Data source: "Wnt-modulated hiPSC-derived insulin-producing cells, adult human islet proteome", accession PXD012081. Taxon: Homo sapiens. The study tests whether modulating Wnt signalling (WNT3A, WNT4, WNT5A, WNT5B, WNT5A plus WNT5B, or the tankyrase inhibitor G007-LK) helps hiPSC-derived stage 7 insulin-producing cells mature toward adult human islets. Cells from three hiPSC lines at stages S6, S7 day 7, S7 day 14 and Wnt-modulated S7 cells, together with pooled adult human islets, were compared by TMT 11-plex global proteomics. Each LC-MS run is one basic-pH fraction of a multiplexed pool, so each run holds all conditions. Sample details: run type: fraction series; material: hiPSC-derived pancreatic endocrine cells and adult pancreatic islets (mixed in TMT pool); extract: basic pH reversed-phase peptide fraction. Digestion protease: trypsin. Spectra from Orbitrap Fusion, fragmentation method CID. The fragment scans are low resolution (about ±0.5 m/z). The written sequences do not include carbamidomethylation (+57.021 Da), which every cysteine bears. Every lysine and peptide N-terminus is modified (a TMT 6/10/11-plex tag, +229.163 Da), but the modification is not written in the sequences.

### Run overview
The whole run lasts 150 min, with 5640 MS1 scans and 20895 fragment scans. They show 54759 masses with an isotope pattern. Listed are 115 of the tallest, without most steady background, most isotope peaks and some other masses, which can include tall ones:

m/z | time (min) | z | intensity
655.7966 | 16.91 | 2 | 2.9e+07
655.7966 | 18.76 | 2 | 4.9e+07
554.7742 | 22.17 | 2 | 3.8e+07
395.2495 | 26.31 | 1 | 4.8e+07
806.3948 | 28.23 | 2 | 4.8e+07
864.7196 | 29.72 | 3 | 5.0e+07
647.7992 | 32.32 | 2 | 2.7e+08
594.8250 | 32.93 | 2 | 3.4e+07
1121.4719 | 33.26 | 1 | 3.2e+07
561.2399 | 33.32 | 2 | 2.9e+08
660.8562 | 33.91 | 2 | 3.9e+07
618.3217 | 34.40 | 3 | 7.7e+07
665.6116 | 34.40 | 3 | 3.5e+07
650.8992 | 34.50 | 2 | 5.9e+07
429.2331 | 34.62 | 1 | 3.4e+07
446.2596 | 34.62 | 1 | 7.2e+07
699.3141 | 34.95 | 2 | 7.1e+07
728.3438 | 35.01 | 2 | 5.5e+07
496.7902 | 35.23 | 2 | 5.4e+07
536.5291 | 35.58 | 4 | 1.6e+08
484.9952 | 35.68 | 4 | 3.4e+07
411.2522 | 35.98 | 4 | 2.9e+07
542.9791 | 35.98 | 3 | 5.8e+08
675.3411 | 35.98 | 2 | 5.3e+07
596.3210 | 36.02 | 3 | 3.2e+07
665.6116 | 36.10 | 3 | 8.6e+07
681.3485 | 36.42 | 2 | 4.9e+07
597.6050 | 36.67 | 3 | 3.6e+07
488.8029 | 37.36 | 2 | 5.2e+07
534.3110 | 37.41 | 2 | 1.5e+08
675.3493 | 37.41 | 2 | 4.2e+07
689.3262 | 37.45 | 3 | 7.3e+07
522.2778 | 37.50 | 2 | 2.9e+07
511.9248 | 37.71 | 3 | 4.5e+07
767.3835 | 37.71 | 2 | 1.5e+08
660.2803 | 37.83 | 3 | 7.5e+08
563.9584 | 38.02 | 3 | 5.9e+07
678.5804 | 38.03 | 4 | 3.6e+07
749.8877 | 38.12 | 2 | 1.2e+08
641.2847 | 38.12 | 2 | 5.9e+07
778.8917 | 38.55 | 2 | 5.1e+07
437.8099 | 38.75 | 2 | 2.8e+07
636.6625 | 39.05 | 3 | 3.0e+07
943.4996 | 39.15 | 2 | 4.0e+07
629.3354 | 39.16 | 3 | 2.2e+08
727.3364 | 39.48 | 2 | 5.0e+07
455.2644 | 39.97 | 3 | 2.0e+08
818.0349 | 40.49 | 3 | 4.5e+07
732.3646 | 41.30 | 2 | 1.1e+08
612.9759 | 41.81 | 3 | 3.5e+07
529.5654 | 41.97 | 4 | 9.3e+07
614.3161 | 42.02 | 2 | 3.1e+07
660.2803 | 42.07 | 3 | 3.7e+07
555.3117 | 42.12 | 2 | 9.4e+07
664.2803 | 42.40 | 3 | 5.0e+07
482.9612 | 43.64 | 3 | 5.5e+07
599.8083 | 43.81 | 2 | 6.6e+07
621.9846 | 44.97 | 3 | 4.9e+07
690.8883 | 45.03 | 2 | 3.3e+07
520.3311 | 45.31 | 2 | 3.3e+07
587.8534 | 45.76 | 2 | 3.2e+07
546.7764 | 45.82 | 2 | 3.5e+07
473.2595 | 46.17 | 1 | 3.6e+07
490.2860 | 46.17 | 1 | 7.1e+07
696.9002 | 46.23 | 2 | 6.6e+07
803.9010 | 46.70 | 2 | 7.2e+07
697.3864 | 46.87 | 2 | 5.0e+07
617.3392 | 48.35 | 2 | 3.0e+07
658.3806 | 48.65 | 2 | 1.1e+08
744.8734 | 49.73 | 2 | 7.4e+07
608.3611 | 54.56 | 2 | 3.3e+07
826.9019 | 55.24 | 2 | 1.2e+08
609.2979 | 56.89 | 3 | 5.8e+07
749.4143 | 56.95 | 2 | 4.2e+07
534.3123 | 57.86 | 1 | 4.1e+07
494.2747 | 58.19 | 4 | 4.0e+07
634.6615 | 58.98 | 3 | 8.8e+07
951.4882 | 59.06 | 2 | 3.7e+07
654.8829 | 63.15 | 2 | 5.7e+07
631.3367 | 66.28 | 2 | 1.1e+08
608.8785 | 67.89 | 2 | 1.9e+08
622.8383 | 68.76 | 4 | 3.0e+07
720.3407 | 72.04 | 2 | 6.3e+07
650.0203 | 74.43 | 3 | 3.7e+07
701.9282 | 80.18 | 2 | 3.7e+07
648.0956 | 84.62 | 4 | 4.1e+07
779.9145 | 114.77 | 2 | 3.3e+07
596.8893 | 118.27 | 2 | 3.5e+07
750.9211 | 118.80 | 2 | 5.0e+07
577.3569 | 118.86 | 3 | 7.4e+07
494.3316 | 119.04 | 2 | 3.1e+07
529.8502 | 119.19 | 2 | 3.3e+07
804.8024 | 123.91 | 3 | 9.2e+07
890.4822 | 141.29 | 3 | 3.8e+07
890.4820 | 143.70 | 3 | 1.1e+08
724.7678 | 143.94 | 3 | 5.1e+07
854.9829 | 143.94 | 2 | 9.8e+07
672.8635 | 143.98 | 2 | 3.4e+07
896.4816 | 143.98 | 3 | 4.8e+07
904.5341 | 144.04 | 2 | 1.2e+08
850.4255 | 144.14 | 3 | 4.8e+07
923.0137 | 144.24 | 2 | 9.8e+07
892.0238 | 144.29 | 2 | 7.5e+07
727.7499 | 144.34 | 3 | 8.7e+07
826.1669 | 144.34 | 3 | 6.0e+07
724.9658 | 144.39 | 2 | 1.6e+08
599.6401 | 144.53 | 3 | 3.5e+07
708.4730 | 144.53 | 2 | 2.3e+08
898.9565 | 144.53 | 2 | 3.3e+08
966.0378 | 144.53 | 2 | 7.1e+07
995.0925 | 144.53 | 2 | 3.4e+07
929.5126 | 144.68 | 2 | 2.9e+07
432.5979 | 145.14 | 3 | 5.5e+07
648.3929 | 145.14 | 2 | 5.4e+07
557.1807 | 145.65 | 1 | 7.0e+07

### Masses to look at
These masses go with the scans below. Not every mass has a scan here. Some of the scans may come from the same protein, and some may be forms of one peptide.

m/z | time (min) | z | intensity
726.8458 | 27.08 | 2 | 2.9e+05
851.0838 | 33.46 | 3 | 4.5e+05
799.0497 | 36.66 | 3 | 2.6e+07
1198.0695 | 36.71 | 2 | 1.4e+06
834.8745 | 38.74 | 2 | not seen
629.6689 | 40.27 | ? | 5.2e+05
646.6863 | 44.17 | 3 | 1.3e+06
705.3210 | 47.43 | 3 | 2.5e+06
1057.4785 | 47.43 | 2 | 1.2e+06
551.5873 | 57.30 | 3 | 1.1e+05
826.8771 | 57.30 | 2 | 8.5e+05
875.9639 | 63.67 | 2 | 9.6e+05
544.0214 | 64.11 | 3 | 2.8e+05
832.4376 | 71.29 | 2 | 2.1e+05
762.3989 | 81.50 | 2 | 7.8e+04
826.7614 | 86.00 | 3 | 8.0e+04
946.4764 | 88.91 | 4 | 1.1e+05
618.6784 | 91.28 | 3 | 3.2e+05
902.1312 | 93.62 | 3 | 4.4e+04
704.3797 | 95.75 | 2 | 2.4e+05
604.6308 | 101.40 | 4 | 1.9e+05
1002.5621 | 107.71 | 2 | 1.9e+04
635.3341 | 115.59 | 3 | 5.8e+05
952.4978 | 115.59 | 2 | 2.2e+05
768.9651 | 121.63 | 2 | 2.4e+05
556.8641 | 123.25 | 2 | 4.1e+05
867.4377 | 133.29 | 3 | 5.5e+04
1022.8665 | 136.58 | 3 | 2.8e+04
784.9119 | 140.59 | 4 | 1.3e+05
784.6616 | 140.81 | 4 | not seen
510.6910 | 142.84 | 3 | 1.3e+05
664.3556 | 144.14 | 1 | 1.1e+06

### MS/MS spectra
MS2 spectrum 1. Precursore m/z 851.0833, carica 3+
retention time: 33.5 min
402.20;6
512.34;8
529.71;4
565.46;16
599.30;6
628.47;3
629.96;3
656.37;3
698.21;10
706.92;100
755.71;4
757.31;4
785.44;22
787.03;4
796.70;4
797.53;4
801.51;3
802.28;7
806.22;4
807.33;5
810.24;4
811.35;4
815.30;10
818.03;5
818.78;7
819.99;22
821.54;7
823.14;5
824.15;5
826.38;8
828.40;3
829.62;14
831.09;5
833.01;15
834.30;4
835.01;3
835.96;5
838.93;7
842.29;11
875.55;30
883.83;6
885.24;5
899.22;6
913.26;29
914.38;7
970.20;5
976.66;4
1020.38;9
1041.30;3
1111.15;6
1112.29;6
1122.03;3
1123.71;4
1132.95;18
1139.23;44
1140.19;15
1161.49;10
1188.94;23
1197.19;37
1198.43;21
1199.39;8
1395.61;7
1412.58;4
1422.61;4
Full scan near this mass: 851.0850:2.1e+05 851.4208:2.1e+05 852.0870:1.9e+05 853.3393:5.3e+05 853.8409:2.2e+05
Peak identities: 402.20: y3, 802.28: y7, 529.71: y11(2+), 565.46: y12(2+), 629.96: y13(2+), 1412.58: y15, 706.92: y15(2+), 819.99: y17(2+), 883.83: y18(2+), 1020.38: y21(2+), 1132.95: y24(2+), 512.34: b4, 599.30: b5, 656.37: b6, 785.44: b7, 913.26: b8, 1139.23: b10, 1422.61: b13, 875.55: b18(2+), 1188.94: b24(2+), 842.29: y8-17, 914.38: b8 isotope, 1140.19: b10 isotope
Top candidate: GPGASGEQPEPGEAAAGGAAEEARR
Probability correct: 0.99
Protein: Golgi resident protein GCP60 (ACBD3, Q9H3P7)

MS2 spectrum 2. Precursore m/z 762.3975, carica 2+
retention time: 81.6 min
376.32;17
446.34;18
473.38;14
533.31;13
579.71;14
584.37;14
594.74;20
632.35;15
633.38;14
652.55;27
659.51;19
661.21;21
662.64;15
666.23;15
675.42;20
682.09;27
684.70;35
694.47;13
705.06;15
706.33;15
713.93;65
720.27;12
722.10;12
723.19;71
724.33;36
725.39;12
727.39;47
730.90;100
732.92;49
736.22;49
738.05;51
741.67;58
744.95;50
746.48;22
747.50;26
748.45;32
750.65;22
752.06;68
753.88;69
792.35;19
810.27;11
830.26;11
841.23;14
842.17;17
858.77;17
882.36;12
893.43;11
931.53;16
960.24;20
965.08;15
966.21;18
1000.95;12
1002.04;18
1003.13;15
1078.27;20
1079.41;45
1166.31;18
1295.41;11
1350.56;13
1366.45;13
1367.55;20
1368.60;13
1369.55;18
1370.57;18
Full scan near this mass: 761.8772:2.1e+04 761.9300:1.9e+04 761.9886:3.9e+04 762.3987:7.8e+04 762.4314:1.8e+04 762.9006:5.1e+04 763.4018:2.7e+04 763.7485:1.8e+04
Peak identities: 706.33: y6, 533.31: b3, 632.35: b4, 746.48: y7-17, 446.34: b2 or y4, 753.88: parent-18(2+)
Top candidate: SESVEGFLSPSR
Probability correct: 0.25
Next best: something else 0.75
Protein: Calmodulin-regulated spectrin-associated protein 2 (CAMSAP2, Q08AD1), if the peptide is right

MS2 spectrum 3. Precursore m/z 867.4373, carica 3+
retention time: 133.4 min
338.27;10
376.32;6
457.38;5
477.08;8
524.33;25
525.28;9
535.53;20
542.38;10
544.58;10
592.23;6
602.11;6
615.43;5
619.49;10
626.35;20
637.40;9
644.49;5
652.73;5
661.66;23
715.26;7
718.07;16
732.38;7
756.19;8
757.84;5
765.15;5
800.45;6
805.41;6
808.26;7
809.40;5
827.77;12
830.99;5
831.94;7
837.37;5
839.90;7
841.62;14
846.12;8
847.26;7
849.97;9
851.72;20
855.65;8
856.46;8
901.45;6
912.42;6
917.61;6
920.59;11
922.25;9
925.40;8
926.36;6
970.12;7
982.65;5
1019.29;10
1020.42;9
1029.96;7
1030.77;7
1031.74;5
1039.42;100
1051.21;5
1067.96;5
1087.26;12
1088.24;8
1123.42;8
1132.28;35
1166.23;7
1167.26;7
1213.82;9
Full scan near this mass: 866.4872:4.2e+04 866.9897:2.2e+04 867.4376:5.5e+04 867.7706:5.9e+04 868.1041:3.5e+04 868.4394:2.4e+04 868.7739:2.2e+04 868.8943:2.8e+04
Peak identities: 338.27: y2, 524.33: y3, 637.40: y4, 376.32: y5(2+), 457.38: b2, 615.43: b4, 800.45: b6, 901.45: b7, 661.66: b11(2+), 718.07: b12(2+), 982.65: b17(2+), 1039.42: b18(2+), 1132.28: b19(2+), 1213.82: b20(2+), 619.49: y4-18, 841.62: y14-18(2+), 544.58: b9(2+) or b3, 525.28: y3 isotope
Top candidate: QVSAGQTSVYALDENGNLWYR
Probability correct: 0.99
Protein: Tectonin beta-propeller repeat-containing protein 1 (TECPR1, Q7Z6L1)

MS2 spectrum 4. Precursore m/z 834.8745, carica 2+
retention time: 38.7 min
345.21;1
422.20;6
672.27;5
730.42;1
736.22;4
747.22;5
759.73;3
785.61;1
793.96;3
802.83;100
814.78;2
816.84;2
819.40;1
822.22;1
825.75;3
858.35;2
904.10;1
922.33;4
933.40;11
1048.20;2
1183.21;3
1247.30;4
Peak identities: 422.20: y3, 747.22: y6, 933.40: y8, 345.21: b1, 736.22: b4, 922.33: b6, 1247.30: b9, 825.75: parent-18(2+)
Top candidate: DM[Oxidation]EDSVPLDCSR
Probability correct: 0.90
Protein: Vang-like protein 2 (VANGL2, Q9ULK5)

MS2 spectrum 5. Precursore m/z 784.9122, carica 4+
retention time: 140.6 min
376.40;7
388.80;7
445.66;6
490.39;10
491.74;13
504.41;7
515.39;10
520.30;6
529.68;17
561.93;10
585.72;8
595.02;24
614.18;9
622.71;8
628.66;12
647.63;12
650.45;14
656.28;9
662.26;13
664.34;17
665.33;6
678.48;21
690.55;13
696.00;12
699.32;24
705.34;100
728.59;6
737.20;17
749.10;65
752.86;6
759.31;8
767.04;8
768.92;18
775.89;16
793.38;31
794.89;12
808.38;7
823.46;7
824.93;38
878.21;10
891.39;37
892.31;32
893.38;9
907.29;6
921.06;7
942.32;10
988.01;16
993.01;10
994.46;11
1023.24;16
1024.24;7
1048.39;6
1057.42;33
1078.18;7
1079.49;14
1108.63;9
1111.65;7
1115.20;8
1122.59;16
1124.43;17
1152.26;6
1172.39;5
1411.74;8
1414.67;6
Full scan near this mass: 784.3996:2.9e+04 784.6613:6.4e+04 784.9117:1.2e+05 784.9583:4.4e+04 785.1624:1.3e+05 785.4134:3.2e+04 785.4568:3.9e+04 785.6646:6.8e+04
Peak identities: 504.41: y4, 664.34: y5, 793.38: y6, 1023.24: y8, 775.89: y13(2+), 1124.43: y17(2+), 388.80: b4(2+), 737.20: b8(2+), 891.39: b11(2+), 595.02: b11(3+), 942.32: b12(2+), 628.66: b12(3+), 993.01: b13(2+), 662.26: b13(3+), 1057.42: b14(2+), 705.34: b14(3+), 1122.59: b15(2+), 749.10: b15(3+), 824.93: b17(3+), 878.21: b18(3+), 907.29: b19(3+), 988.01: b21(3+), 767.04: y13-18(2+), 823.46: y14-18(2+), 759.31: b4-17, 665.33: y5 isotope, 1024.24: y8 isotope
Top candidate: RCTELPEKLPVTTEMVECSLER at M+1
Probability correct: 0.99
Protein: Polyunsaturated fatty acid 5-lipoxygenase (ALOX5, P09917)

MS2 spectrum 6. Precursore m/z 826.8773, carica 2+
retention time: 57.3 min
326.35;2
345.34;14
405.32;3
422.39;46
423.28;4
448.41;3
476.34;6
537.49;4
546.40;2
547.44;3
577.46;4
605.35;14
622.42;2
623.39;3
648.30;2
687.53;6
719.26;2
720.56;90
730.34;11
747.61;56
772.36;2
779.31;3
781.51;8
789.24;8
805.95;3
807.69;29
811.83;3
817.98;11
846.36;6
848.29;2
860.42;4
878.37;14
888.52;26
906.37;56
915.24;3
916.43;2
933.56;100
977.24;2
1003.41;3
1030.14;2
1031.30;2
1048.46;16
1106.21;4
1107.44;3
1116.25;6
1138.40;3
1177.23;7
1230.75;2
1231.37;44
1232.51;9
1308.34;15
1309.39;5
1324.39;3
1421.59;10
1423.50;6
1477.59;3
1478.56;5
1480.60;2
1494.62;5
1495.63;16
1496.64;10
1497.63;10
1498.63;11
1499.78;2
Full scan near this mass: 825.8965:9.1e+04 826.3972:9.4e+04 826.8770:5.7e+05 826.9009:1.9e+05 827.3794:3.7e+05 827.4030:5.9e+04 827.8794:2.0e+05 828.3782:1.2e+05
Relative to scan 4, this peptide measures about 15.99 Da lighter. Recurring here: scan 4's b1, y3, y6 and y8. Moved by the same mass: scan 4's b4 to 720.56, b6 to 906.37, b9 to 1231.37.
Peak identities: 422.39: y3, 537.49: y4, 747.61: y6, 846.36: y7, 933.56: y8, 1048.46: y9, 1308.34: y11, 345.34: b1, 476.34: b2, 605.35: b3, 720.56: b4, 807.69: b5, 906.37: b6, 1003.41: b7, 1231.37: b9, 1478.56: b11, 405.32: y3-17, 730.34: y6-17, 888.52: b6-18, 448.41: a2, 577.46: a3, 779.31: a5, 817.98: parent-18(2+), 423.28: y3 isotope, 1232.51: b9 isotope, 1309.39: y11 isotope
Top candidate: DMEDSVPLDCSR
Probability correct: 0.99
Protein: Vang-like protein 2 (VANGL2, Q9ULK5)

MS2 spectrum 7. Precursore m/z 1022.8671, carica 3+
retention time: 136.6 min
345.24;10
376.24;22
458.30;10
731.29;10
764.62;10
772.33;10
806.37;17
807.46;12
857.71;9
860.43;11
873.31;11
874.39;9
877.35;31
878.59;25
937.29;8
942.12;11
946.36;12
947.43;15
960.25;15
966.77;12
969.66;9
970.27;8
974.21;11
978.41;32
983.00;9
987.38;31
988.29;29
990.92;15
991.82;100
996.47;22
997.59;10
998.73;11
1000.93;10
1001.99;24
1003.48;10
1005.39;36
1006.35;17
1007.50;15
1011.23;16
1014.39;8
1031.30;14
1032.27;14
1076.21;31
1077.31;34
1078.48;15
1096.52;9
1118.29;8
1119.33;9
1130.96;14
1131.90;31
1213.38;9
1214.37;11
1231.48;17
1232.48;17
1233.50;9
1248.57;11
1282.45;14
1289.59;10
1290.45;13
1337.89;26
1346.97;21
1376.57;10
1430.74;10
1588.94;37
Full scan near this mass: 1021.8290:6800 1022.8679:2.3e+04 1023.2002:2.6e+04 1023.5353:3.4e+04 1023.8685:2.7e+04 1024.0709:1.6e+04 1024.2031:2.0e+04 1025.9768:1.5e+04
Peak identities: 376.24: y1, 806.37: y5, 877.35: y6, 1005.39: y7, 1076.21: y8, 1376.57: y11, 1248.57: y23(2+), 772.33: b5, 873.31: b6, 960.25: b7, 1231.48: b10, 946.36: b17(2+), 1130.96: b21(2+), 860.43: y6-17, 1014.39: b8-17, 1003.48: a8, 987.38: b18-18(2+) or y7-18, 1031.30: b8 or b19(2+), 1289.59: b24(2+) or y24-18(2+), 807.46: y5 isotope, 1006.35: y7 isotope
Top candidate: IQTSLTSASLGSADENSVAQADDSLK
Probability correct: 0.99
Protein: Tuberin (TSC2, P49815)

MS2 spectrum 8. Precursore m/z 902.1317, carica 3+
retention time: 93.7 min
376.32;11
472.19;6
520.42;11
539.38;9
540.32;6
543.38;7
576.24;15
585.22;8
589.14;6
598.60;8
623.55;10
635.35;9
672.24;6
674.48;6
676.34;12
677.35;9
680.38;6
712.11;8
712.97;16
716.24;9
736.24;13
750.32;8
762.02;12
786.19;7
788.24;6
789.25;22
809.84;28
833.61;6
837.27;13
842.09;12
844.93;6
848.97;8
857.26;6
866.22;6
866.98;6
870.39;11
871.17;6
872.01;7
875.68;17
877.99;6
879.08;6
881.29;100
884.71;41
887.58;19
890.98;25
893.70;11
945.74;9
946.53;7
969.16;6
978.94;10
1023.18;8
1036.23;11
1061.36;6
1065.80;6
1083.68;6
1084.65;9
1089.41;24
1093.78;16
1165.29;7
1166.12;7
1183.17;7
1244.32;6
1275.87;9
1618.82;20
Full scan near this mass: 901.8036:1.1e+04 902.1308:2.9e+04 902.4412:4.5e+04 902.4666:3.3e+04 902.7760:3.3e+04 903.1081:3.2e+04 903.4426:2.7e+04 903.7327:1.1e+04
Peak identities: 376.32: y1, 539.38: y2, 676.34: y3, 789.25: y4, 674.48: y9(2+), 576.24: b3, 736.24: b11(2+), 837.27: b13(2+), 1083.68: b17(2+), 1165.29: b18(2+)
Top candidate: SCVPLNTNELNSNENIHYK
Probability correct: 0.90
Protein: Calmodulin-regulated spectrin-associated protein 2 (CAMSAP2, Q08AD1)

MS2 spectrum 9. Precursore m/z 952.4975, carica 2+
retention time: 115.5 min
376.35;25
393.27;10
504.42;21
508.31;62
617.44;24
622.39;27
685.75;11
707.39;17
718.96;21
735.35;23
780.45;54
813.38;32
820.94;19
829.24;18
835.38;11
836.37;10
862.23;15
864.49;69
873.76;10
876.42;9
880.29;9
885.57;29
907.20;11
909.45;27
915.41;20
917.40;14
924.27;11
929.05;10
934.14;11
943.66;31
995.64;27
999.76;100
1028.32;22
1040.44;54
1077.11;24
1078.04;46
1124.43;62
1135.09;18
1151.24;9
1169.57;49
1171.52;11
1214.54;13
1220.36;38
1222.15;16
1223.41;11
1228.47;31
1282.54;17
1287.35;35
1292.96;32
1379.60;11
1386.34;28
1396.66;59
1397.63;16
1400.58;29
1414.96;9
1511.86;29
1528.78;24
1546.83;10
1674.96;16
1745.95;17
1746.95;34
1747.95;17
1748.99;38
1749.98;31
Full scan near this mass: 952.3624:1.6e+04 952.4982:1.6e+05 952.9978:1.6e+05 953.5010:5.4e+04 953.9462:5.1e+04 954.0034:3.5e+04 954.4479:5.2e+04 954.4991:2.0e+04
Peak identities: 376.35: y1, 504.42: y2, 617.44: y3, 780.45: y4, 909.45: y5, 1040.44: y6, 1169.57: y7, 1282.54: y8, 1396.66: y9, 1511.86: y10, 393.27: b1, 508.31: b2, 622.39: b3, 735.35: b4, 864.49: b5, 995.64: b6, 1124.43: b7, 1287.35: b8, 1400.58: b9, 1528.78: b10, 1379.60: y9-17, 707.39: a4, 943.66: parent-18(2+), 1397.63: y9 isotope
Top candidate: YDNLEMEYLQK
Probability correct: 0.99
Protein: Nuclear pore complex protein Nup133 (NUP133, Q8WUM0)

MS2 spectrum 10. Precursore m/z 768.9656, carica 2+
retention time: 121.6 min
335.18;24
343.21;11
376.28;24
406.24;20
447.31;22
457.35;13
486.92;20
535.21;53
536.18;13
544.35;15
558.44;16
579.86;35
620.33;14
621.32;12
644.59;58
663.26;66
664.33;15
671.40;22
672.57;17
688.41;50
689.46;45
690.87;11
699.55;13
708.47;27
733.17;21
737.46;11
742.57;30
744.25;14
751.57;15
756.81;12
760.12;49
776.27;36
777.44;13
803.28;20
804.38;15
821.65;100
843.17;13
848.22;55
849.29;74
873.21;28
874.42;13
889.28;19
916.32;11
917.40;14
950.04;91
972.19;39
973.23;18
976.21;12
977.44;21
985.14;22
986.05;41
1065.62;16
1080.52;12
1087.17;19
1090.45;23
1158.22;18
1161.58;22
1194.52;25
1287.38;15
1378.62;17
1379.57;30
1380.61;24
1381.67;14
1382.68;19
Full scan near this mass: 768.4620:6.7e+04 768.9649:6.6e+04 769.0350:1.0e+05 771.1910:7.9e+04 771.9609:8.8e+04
Peak identities: 376.28: y1, 447.31: y2, 688.41: y4, 803.28: y5, 916.32: y6, 343.21: b1, 457.35: b2, 620.33: b3, 848.22: b5, 671.40: y4-17
Top candidate: LNYLDQIAK at M+1
Probability correct: 0.90
Protein: Lysine-specific demethylase 5C (KDM5C, P41229) (or a close relative)

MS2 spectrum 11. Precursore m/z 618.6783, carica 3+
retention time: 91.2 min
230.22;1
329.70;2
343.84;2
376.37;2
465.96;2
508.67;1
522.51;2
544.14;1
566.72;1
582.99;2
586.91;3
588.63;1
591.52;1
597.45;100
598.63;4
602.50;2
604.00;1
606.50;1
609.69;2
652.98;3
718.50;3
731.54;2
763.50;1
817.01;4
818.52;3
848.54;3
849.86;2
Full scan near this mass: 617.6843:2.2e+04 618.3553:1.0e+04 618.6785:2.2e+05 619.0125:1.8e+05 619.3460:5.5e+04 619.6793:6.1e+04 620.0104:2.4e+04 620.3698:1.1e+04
Peak identities: 343.84: b2(2+), 522.51: b5(2+), 652.98: b7(2+), 718.50: b8(2+)
Top candidate: VKPFICTMPM[Oxidation]R
Probability correct: 0.70
Next best: VKPFICTM[Oxidation]PMR 0.20
Protein: Cilia- and flagella-associated protein 20 (CFAP20, Q9Y6A4)

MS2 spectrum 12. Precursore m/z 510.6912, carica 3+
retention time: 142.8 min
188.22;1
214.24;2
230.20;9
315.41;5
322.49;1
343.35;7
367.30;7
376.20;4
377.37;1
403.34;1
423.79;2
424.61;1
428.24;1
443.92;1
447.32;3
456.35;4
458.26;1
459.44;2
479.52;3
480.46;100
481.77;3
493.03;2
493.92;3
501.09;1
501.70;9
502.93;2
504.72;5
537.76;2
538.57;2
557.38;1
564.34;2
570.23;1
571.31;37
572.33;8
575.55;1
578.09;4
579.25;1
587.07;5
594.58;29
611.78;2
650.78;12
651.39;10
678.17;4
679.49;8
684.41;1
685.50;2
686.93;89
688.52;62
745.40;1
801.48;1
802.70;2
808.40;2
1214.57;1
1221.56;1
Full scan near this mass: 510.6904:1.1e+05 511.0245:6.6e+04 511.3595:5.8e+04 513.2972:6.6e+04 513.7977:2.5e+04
Peak identities: 376.20: y1, 367.30: y2(2+), 480.46: y4(2+), 537.76: y5(2+), 594.58: y6(2+), 343.35: b1, 456.35: b2, 571.31: b3, 578.09: b6(2+), 315.41: a1, 504.72: parent-18(3+), 377.37: y1 isotope, 572.33: b3 isotope
Top candidate: ILDLIKK
Probability correct: 0.80
Next best: LIDLLKK 0.15
Protein: Probable ATP-dependent RNA helicase DDX6 (DDX6, P26196) (or a close relative)

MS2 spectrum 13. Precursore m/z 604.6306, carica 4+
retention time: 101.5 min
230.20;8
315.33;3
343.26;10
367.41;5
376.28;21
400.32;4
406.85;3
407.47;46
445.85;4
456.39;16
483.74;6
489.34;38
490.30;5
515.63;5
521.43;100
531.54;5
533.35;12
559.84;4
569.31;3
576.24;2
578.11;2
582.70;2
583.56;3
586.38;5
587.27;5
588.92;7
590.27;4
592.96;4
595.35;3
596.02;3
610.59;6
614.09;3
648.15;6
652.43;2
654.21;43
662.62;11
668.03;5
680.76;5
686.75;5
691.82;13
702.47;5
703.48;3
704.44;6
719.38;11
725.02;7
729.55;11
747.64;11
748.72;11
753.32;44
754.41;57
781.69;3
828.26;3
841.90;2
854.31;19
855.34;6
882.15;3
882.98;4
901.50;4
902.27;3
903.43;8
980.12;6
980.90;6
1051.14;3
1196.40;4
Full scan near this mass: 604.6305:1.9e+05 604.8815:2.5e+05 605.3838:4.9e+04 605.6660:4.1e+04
Peak identities: 376.28: y1, 725.02: y6(2+), 781.69: y7(2+), 521.43: y7(3+), 654.21: y11(3+), 691.82: y12(3+), 343.26: b1, 456.39: b2, 652.43: b4, 854.31: b6, 315.33: a1, 855.34: b6 isotope
Top candidate: LIPVSDINDKEKK
Probability correct: 0.99
Protein: Amidophosphoribosyltransferase (PPAT, Q06203)

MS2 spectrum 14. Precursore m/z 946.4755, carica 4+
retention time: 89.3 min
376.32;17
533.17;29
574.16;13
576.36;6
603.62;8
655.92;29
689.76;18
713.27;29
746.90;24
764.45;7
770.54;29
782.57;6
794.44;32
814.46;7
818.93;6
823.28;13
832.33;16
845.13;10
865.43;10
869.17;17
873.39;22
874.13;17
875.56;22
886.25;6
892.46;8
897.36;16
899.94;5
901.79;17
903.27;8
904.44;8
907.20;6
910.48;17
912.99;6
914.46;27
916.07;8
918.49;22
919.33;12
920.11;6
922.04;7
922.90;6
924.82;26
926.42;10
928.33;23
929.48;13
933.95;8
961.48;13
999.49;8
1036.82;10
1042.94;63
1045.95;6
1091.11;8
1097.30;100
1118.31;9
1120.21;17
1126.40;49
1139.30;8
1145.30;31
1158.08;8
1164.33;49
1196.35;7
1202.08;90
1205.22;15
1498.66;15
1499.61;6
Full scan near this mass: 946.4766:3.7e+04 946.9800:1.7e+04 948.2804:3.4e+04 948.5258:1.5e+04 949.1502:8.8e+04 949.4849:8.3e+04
Peak identities: 933.95: b12(2+), 713.27: b15(3+), 746.90: b16(3+), 770.54: b17(3+), 794.44: b18(3+), 875.56: b20(3+), 1042.94: b24(3+), 1097.30: b25(3+), 1126.40: b26(3+), 1145.30: b27(3+), 1164.33: b28(3+), 1202.08: b29(3+)
Top candidate: KSPATPQAKPDGVTATAADEEEDEYSGGLC at M+1
Probability correct: 0.70
Next best: something else 0.30
Protein: Gamma-soluble NSF attachment protein (NAPG, Q99747), if the peptide is right

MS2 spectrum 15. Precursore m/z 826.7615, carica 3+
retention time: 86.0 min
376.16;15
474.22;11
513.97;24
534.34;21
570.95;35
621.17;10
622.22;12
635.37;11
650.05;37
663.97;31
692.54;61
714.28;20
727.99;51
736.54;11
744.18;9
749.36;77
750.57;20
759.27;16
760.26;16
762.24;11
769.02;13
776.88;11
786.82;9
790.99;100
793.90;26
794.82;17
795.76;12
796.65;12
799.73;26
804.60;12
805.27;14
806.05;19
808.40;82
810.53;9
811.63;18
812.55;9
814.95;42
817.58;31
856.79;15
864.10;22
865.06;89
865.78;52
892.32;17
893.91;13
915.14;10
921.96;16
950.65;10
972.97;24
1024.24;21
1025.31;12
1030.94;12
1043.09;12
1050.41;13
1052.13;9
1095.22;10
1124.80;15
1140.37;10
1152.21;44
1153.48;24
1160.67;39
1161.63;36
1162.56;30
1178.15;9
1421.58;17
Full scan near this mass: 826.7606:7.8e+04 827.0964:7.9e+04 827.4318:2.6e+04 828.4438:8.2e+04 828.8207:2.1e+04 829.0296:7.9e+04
Peak identities: 376.16: y1, 534.34: y3, 635.37: y4, 749.36: y6, 1024.24: y8, 1095.22: y9, 1152.21: y10, 790.99: y13(2+), 513.97: b4(2+), 1140.37: b5, 570.95: b5(2+), 663.97: b6(2+), 727.99: b8(2+), 808.40: b9(2+), 865.78: b10(2+), 893.91: b11(2+), 972.97: b13(2+), 1052.13: b15(2+), 692.54: b7(2+) or y5, 1043.09: b15-18(2+) or y15(2+), 1025.31: y8 isotope
Top candidate: YKFENWGACDGGTGTK
Probability correct: 0.99
Protein: Midkine (MDK, P21741)

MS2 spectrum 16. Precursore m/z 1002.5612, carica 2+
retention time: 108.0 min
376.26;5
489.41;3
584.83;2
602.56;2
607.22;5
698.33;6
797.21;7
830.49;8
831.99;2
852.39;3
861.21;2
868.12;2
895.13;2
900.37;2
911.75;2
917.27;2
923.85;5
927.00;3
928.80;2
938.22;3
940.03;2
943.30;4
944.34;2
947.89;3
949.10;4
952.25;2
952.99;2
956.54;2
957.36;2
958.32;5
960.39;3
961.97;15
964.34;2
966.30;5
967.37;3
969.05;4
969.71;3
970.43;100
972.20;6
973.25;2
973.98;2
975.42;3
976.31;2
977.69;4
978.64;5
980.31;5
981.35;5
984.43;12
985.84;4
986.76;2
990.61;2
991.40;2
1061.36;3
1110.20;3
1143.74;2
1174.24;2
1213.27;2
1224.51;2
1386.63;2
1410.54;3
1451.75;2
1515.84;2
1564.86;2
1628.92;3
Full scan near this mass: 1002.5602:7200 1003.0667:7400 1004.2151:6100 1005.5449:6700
Peak identities: 376.26: y1, 489.41: y2, 602.56: y3, 830.49: y5, 1143.74: y8, 1386.63: y10, 1061.36: b7
Top candidate: QIM[Oxidation]ENAEINNIIK
Probability correct: 0.90
Protein: DNA topoisomerase 2-beta (TOP2B, Q02880) (or a close relative)

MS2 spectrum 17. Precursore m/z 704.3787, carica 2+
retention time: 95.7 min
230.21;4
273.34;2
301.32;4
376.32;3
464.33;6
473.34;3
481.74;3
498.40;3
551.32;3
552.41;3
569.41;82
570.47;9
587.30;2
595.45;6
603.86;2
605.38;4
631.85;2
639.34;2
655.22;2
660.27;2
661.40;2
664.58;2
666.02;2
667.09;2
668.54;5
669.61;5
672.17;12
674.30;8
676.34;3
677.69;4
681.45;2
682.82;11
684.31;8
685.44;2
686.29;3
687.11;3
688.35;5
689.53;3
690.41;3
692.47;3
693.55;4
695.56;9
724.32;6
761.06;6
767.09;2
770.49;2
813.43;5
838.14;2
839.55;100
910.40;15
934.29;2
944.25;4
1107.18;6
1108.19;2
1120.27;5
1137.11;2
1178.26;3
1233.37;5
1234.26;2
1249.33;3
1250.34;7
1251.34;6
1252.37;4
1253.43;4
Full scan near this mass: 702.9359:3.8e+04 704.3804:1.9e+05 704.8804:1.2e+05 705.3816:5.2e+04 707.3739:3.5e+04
Peak identities: 498.40: y4, 569.41: y5, 684.31: y6, 813.43: y7, 301.32: b1, 464.33: b2, 595.45: b3, 724.32: b4, 839.55: b5, 910.40: b6, 551.32: y5-18, 552.41: y5-17, 695.56: parent-18(2+), 570.47: y5 isotope, 685.44: y6 isotope
Top candidate: AYMEDAPLLR
Probability correct: 0.99
Protein: Tuberin (TSC2, P49815)

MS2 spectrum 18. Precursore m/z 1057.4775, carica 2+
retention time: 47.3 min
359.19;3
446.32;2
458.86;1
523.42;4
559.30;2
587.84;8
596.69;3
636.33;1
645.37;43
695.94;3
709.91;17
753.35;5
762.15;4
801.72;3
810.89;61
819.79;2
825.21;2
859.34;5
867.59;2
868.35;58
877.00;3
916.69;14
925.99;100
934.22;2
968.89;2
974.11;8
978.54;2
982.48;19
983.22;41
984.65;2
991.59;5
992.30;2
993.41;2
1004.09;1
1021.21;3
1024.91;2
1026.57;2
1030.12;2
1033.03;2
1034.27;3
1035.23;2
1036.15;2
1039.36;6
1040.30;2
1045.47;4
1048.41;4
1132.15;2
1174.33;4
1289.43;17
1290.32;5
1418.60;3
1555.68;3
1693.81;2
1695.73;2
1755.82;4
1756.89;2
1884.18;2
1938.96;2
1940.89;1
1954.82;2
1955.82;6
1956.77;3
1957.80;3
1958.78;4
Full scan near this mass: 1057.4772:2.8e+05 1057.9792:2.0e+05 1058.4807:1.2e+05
Peak identities: 695.94: y6, 1555.68: y11, 1755.82: y13, 359.19: b1, 446.32: b2, 916.69: b4, 1045.47: b5, 1174.33: b6, 1289.43: b7, 645.37: b7(2+), 1418.60: b8, 709.91: b8(2+), 753.35: b9(2+), 810.89: b10(2+), 868.35: b11(2+), 925.99: b12(2+), 983.22: b13(2+), 974.11: b13-18(2+), 1048.41: parent-18(2+), 1290.32: b7 isotope, 1756.89: y13 isotope
Top candidate: ESLKEEDESDDDNM
Probability correct: 0.99
Protein: Proteasome subunit alpha type-3 (PSMA3, P25788)

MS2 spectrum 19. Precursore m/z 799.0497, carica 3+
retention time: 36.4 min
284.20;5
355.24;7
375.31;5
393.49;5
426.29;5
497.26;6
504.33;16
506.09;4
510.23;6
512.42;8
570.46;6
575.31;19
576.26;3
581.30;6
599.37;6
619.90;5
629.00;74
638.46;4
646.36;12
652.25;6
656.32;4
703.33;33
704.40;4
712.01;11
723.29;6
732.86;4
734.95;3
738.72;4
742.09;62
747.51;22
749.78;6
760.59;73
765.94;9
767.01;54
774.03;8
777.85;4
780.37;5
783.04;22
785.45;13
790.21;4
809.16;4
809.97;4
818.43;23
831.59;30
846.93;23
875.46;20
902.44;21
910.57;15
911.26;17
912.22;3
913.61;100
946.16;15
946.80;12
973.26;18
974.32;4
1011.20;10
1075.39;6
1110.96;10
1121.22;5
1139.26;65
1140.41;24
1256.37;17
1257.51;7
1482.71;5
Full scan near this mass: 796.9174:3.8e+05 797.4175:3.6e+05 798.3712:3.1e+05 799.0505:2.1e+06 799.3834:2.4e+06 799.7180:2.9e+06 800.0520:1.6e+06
Against scan 1, this peptide measures about 156.10 Da lighter. Shared peaks include that scan's b4, b5, b6, b7, b8 and b18(2+). Moved by the same mass, divided by the ion's charge: that scan's b24(2+) to 1110.96 (b23(2+) here), y7 to 646.36 (y6 here), y15 to 1256.37 (y14 here), y15(2+) to 629.00 (y14(2+) here), y17(2+) to 742.09 (y16(2+) here).
Peak identities: 375.31: y3, 504.33: y4, 575.31: y5, 646.36: y6, 703.33: y7, 760.59: y8, 831.59: y9, 902.44: y10, 973.26: y11, 1256.37: y14, 629.00: y14(2+), 1482.71: y16, 742.09: y16(2+), 512.42: b4, 599.37: b5, 656.32: b6, 785.45: b7, 913.61: b8, 712.01: b13(2+), 747.51: b14(2+), 783.04: b15(2+), 818.43: b16(2+), 846.93: b17(2+), 875.46: b18(2+), 911.26: b19(2+), 946.80: b20(2+), 1011.20: b21(2+), 1110.96: b23(2+), 619.90: y14-18(2+), 732.86: y16-18(2+), 581.30: b5-18, 774.03: b15-18(2+), 576.26: y5 isotope, 704.40: y7 isotope, 974.32: y11 isotope, 1257.51: y14 isotope
Top candidate: GPGASGEQPEPGEAAAGGAAEEAR
Probability correct: 0.99
Protein: Golgi resident protein GCP60 (ACBD3, Q9H3P7)

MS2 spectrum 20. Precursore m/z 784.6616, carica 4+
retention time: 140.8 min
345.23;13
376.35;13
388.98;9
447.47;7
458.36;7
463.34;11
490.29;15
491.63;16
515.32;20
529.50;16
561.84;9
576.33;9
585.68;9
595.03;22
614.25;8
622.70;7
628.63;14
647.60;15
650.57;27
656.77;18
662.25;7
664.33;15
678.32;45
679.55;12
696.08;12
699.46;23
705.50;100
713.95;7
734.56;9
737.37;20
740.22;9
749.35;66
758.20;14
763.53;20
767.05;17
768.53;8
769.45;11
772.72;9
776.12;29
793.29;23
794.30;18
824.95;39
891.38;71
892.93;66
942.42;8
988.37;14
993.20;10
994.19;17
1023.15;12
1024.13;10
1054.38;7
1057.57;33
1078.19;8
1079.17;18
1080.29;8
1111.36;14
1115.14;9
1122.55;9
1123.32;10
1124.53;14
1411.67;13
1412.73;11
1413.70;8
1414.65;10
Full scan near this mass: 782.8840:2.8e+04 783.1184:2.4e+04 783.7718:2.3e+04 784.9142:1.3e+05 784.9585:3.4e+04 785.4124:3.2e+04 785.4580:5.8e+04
Peak identities: 664.33: y5, 793.29: y6, 1124.53: y17(2+), 388.98: b4(2+), 891.38: b11(2+), 942.42: b12(2+), 628.63: b12(3+), 662.25: b13(3+), 1057.57: b14(2+), 705.50: b14(3+), 1122.55: b15(2+), 824.95: b17(3+)
Top candidate: RCTELPEKLPVTTEMVECSLER
Probability correct: 0.98
Protein: Polyunsaturated fatty acid 5-lipoxygenase (ALOX5, P09917)

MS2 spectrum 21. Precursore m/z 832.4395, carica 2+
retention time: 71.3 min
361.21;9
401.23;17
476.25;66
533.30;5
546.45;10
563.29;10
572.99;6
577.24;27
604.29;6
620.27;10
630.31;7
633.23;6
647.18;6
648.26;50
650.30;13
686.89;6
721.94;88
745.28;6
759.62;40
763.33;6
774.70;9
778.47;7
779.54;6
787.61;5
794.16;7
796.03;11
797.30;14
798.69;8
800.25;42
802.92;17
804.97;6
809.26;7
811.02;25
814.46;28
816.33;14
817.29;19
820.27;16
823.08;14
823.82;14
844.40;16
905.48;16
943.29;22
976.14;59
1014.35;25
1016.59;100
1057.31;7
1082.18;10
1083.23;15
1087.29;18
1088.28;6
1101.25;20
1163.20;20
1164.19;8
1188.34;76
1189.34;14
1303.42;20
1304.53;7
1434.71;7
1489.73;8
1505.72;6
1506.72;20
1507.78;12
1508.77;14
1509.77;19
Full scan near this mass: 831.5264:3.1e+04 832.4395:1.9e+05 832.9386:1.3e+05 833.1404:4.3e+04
Peak identities: 563.29: y4, 650.30: y5, 820.27: y7, 1016.59: y9, 1087.29: y10, 1188.34: y11, 1303.42: y12, 476.25: b2, 577.24: b3, 648.26: b4, 745.28: b5, 844.40: b6, 943.29: b7, 1014.35: b8, 1101.25: b9, 1489.73: b12, 633.23: y5-17, 630.31: b4-18, 620.27: a4, 816.33: a6, 361.21: b1 or y6(2+), 823.08: parent-18(2+), 1088.28: y10 isotope, 1189.34: y11 isotope, 1304.53: y12 isotope
Top candidate: MDTAPVVASPYQR
Probability correct: 0.99
Protein: Zinc finger matrin-type protein 4 (ZMAT4, Q9H898)

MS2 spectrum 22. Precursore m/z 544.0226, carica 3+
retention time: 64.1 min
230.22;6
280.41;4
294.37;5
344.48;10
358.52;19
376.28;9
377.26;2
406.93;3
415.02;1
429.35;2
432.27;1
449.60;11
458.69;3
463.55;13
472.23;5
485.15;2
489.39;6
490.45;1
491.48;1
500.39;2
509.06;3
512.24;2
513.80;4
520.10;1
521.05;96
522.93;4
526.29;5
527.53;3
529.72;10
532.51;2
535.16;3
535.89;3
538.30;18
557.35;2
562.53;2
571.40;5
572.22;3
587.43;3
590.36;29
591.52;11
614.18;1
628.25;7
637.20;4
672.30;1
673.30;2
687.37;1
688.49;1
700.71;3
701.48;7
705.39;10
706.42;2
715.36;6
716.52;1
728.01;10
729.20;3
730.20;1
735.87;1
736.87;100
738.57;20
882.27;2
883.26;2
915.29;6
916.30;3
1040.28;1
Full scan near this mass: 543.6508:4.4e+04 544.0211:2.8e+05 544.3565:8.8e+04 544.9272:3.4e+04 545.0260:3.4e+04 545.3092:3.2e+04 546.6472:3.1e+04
Peak identities: 376.28: y1, 489.39: y2, 590.36: y3, 705.39: y4, 587.43: b1, 294.37: b1(2+), 715.36: b2, 358.52: b2(2+), 406.93: b3(2+), 463.55: b4(2+), 521.05: b5(2+), 571.40: b6(2+), 344.48: y4-18(2+) or y4-17(2+), 449.60: y6-18(2+) or y6-17(2+), 538.30: parent-18(3+), 377.26: y1 isotope, 490.45: y2 isotope, 591.52: y3 isotope, 706.42: y4 isotope, 716.52: b2 isotope
Top candidate: KQPLDTLK
Probability correct: 0.99
Protein: Mitochondrial amidoxime reducing component 2 (MTARC2, Q969Z3)

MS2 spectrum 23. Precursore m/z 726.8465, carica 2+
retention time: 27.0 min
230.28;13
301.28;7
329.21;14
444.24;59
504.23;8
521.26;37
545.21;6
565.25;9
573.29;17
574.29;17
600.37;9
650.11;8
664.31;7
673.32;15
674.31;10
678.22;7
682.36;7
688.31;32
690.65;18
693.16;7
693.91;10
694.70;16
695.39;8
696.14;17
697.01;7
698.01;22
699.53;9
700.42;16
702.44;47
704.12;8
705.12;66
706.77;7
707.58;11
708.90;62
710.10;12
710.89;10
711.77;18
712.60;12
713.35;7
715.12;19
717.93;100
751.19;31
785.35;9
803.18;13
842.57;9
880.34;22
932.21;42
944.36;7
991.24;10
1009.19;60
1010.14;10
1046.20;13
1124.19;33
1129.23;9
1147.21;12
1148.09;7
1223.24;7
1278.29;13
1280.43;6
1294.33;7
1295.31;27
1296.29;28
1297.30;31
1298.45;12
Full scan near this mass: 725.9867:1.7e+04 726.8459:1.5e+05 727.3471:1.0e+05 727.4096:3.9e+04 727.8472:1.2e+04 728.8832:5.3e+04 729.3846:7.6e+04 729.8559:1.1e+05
Peak identities: 521.26: y4, 650.11: y5, 751.19: y6, 880.34: y7, 1009.19: y8, 1124.19: y9, 329.21: b1, 444.24: b2, 573.29: b3, 702.44: b4, 803.18: b5, 932.21: b6, 504.23: y4-17, 785.35: b5-18, 301.28: a1, 545.21: a3, 717.93: parent-18(2+), 1010.14: y8 isotope
Top candidate: VDEETENTMR
Probability correct: 0.99
Protein: Collagen alpha-1(XII) chain (COL12A1, Q99715)

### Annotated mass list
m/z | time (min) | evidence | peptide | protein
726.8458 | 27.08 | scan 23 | VDEETENTMR | COL12A1
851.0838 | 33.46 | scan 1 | GPGASGEQPEPGEAAAGGAAEEARR | ACBD3
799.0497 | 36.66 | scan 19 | GPGASGEQPEPGEAAAGGAAEEAR | ACBD3
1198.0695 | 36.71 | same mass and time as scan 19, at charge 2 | GPGASGEQPEPGEAAAGGAAEEAR | ACBD3
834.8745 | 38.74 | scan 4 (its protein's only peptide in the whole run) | DM[Oxidation]EDSVPLDCSR | VANGL2 (rests on one peptide)
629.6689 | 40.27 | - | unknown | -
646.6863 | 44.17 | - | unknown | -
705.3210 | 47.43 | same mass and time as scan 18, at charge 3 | ESLKEEDESDDDNM | PSMA3
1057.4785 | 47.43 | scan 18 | ESLKEEDESDDDNM | PSMA3
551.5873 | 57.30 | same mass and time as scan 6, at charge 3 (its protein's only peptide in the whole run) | DMEDSVPLDCSR | VANGL2 (rests on one peptide)
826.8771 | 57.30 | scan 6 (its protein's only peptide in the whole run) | DMEDSVPLDCSR | VANGL2 (rests on one peptide)
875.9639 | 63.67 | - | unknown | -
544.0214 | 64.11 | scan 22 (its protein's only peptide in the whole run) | KQPLDTLK | MTARC2 (rests on one peptide)
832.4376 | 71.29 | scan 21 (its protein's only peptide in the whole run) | MDTAPVVASPYQR | ZMAT4 (rests on one peptide)
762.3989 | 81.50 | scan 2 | SESVEGFLSPSR (only a guess) | CAMSAP2, if the peptide is right
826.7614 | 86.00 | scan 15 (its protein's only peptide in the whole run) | YKFENWGACDGGTGTK | MDK (rests on one peptide)
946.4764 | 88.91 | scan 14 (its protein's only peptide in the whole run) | KSPATPQAKPDGVTATAADEEEDEYSGGLC at M+1 (uncertain) | NAPG, if the peptide is right (rests on one peptide)
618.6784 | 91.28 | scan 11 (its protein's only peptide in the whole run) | VKPFICTMPM[Oxidation]R (site uncertain) | CFAP20 (rests on one peptide)
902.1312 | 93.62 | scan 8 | SCVPLNTNELNSNENIHYK | CAMSAP2
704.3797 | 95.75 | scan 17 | AYMEDAPLLR | TSC2
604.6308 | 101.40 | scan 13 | LIPVSDINDKEKK | PPAT
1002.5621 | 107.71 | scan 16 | QIM[Oxidation]ENAEINNIIK | TOP2B (or a close relative)
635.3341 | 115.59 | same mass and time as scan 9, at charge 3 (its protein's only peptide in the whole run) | YDNLEMEYLQK | NUP133 (rests on one peptide)
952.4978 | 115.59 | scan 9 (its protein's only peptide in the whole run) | YDNLEMEYLQK | NUP133 (rests on one peptide)
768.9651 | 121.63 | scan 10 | LNYLDQIAK at M+1 | KDM5C (or a close relative)
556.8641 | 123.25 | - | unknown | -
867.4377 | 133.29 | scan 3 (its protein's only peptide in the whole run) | QVSAGQTSVYALDENGNLWYR | TECPR1 (rests on one peptide)
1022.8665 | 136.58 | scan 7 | IQTSLTSASLGSADENSVAQADDSLK | TSC2
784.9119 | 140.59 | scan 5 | RCTELPEKLPVTTEMVECSLER at M+1 | ALOX5
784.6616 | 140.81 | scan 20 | RCTELPEKLPVTTEMVECSLER | ALOX5
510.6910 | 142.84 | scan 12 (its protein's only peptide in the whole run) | ILDLIKK (I or L uncertain) | DDX6 (or a close relative) (rests on one peptide)
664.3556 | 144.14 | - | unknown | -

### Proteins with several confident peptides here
- Scans 1 and 19: 2 peptides of Golgi resident protein GCP60 (ACBD3, Q9H3P7). These scans cover residues 50-74 of its 528 residues.
- Scans 7 and 17: 2 peptides of Tuberin (TSC2, P49815). These scans cover residues 284-293 and 991-1016 of its 1807 residues.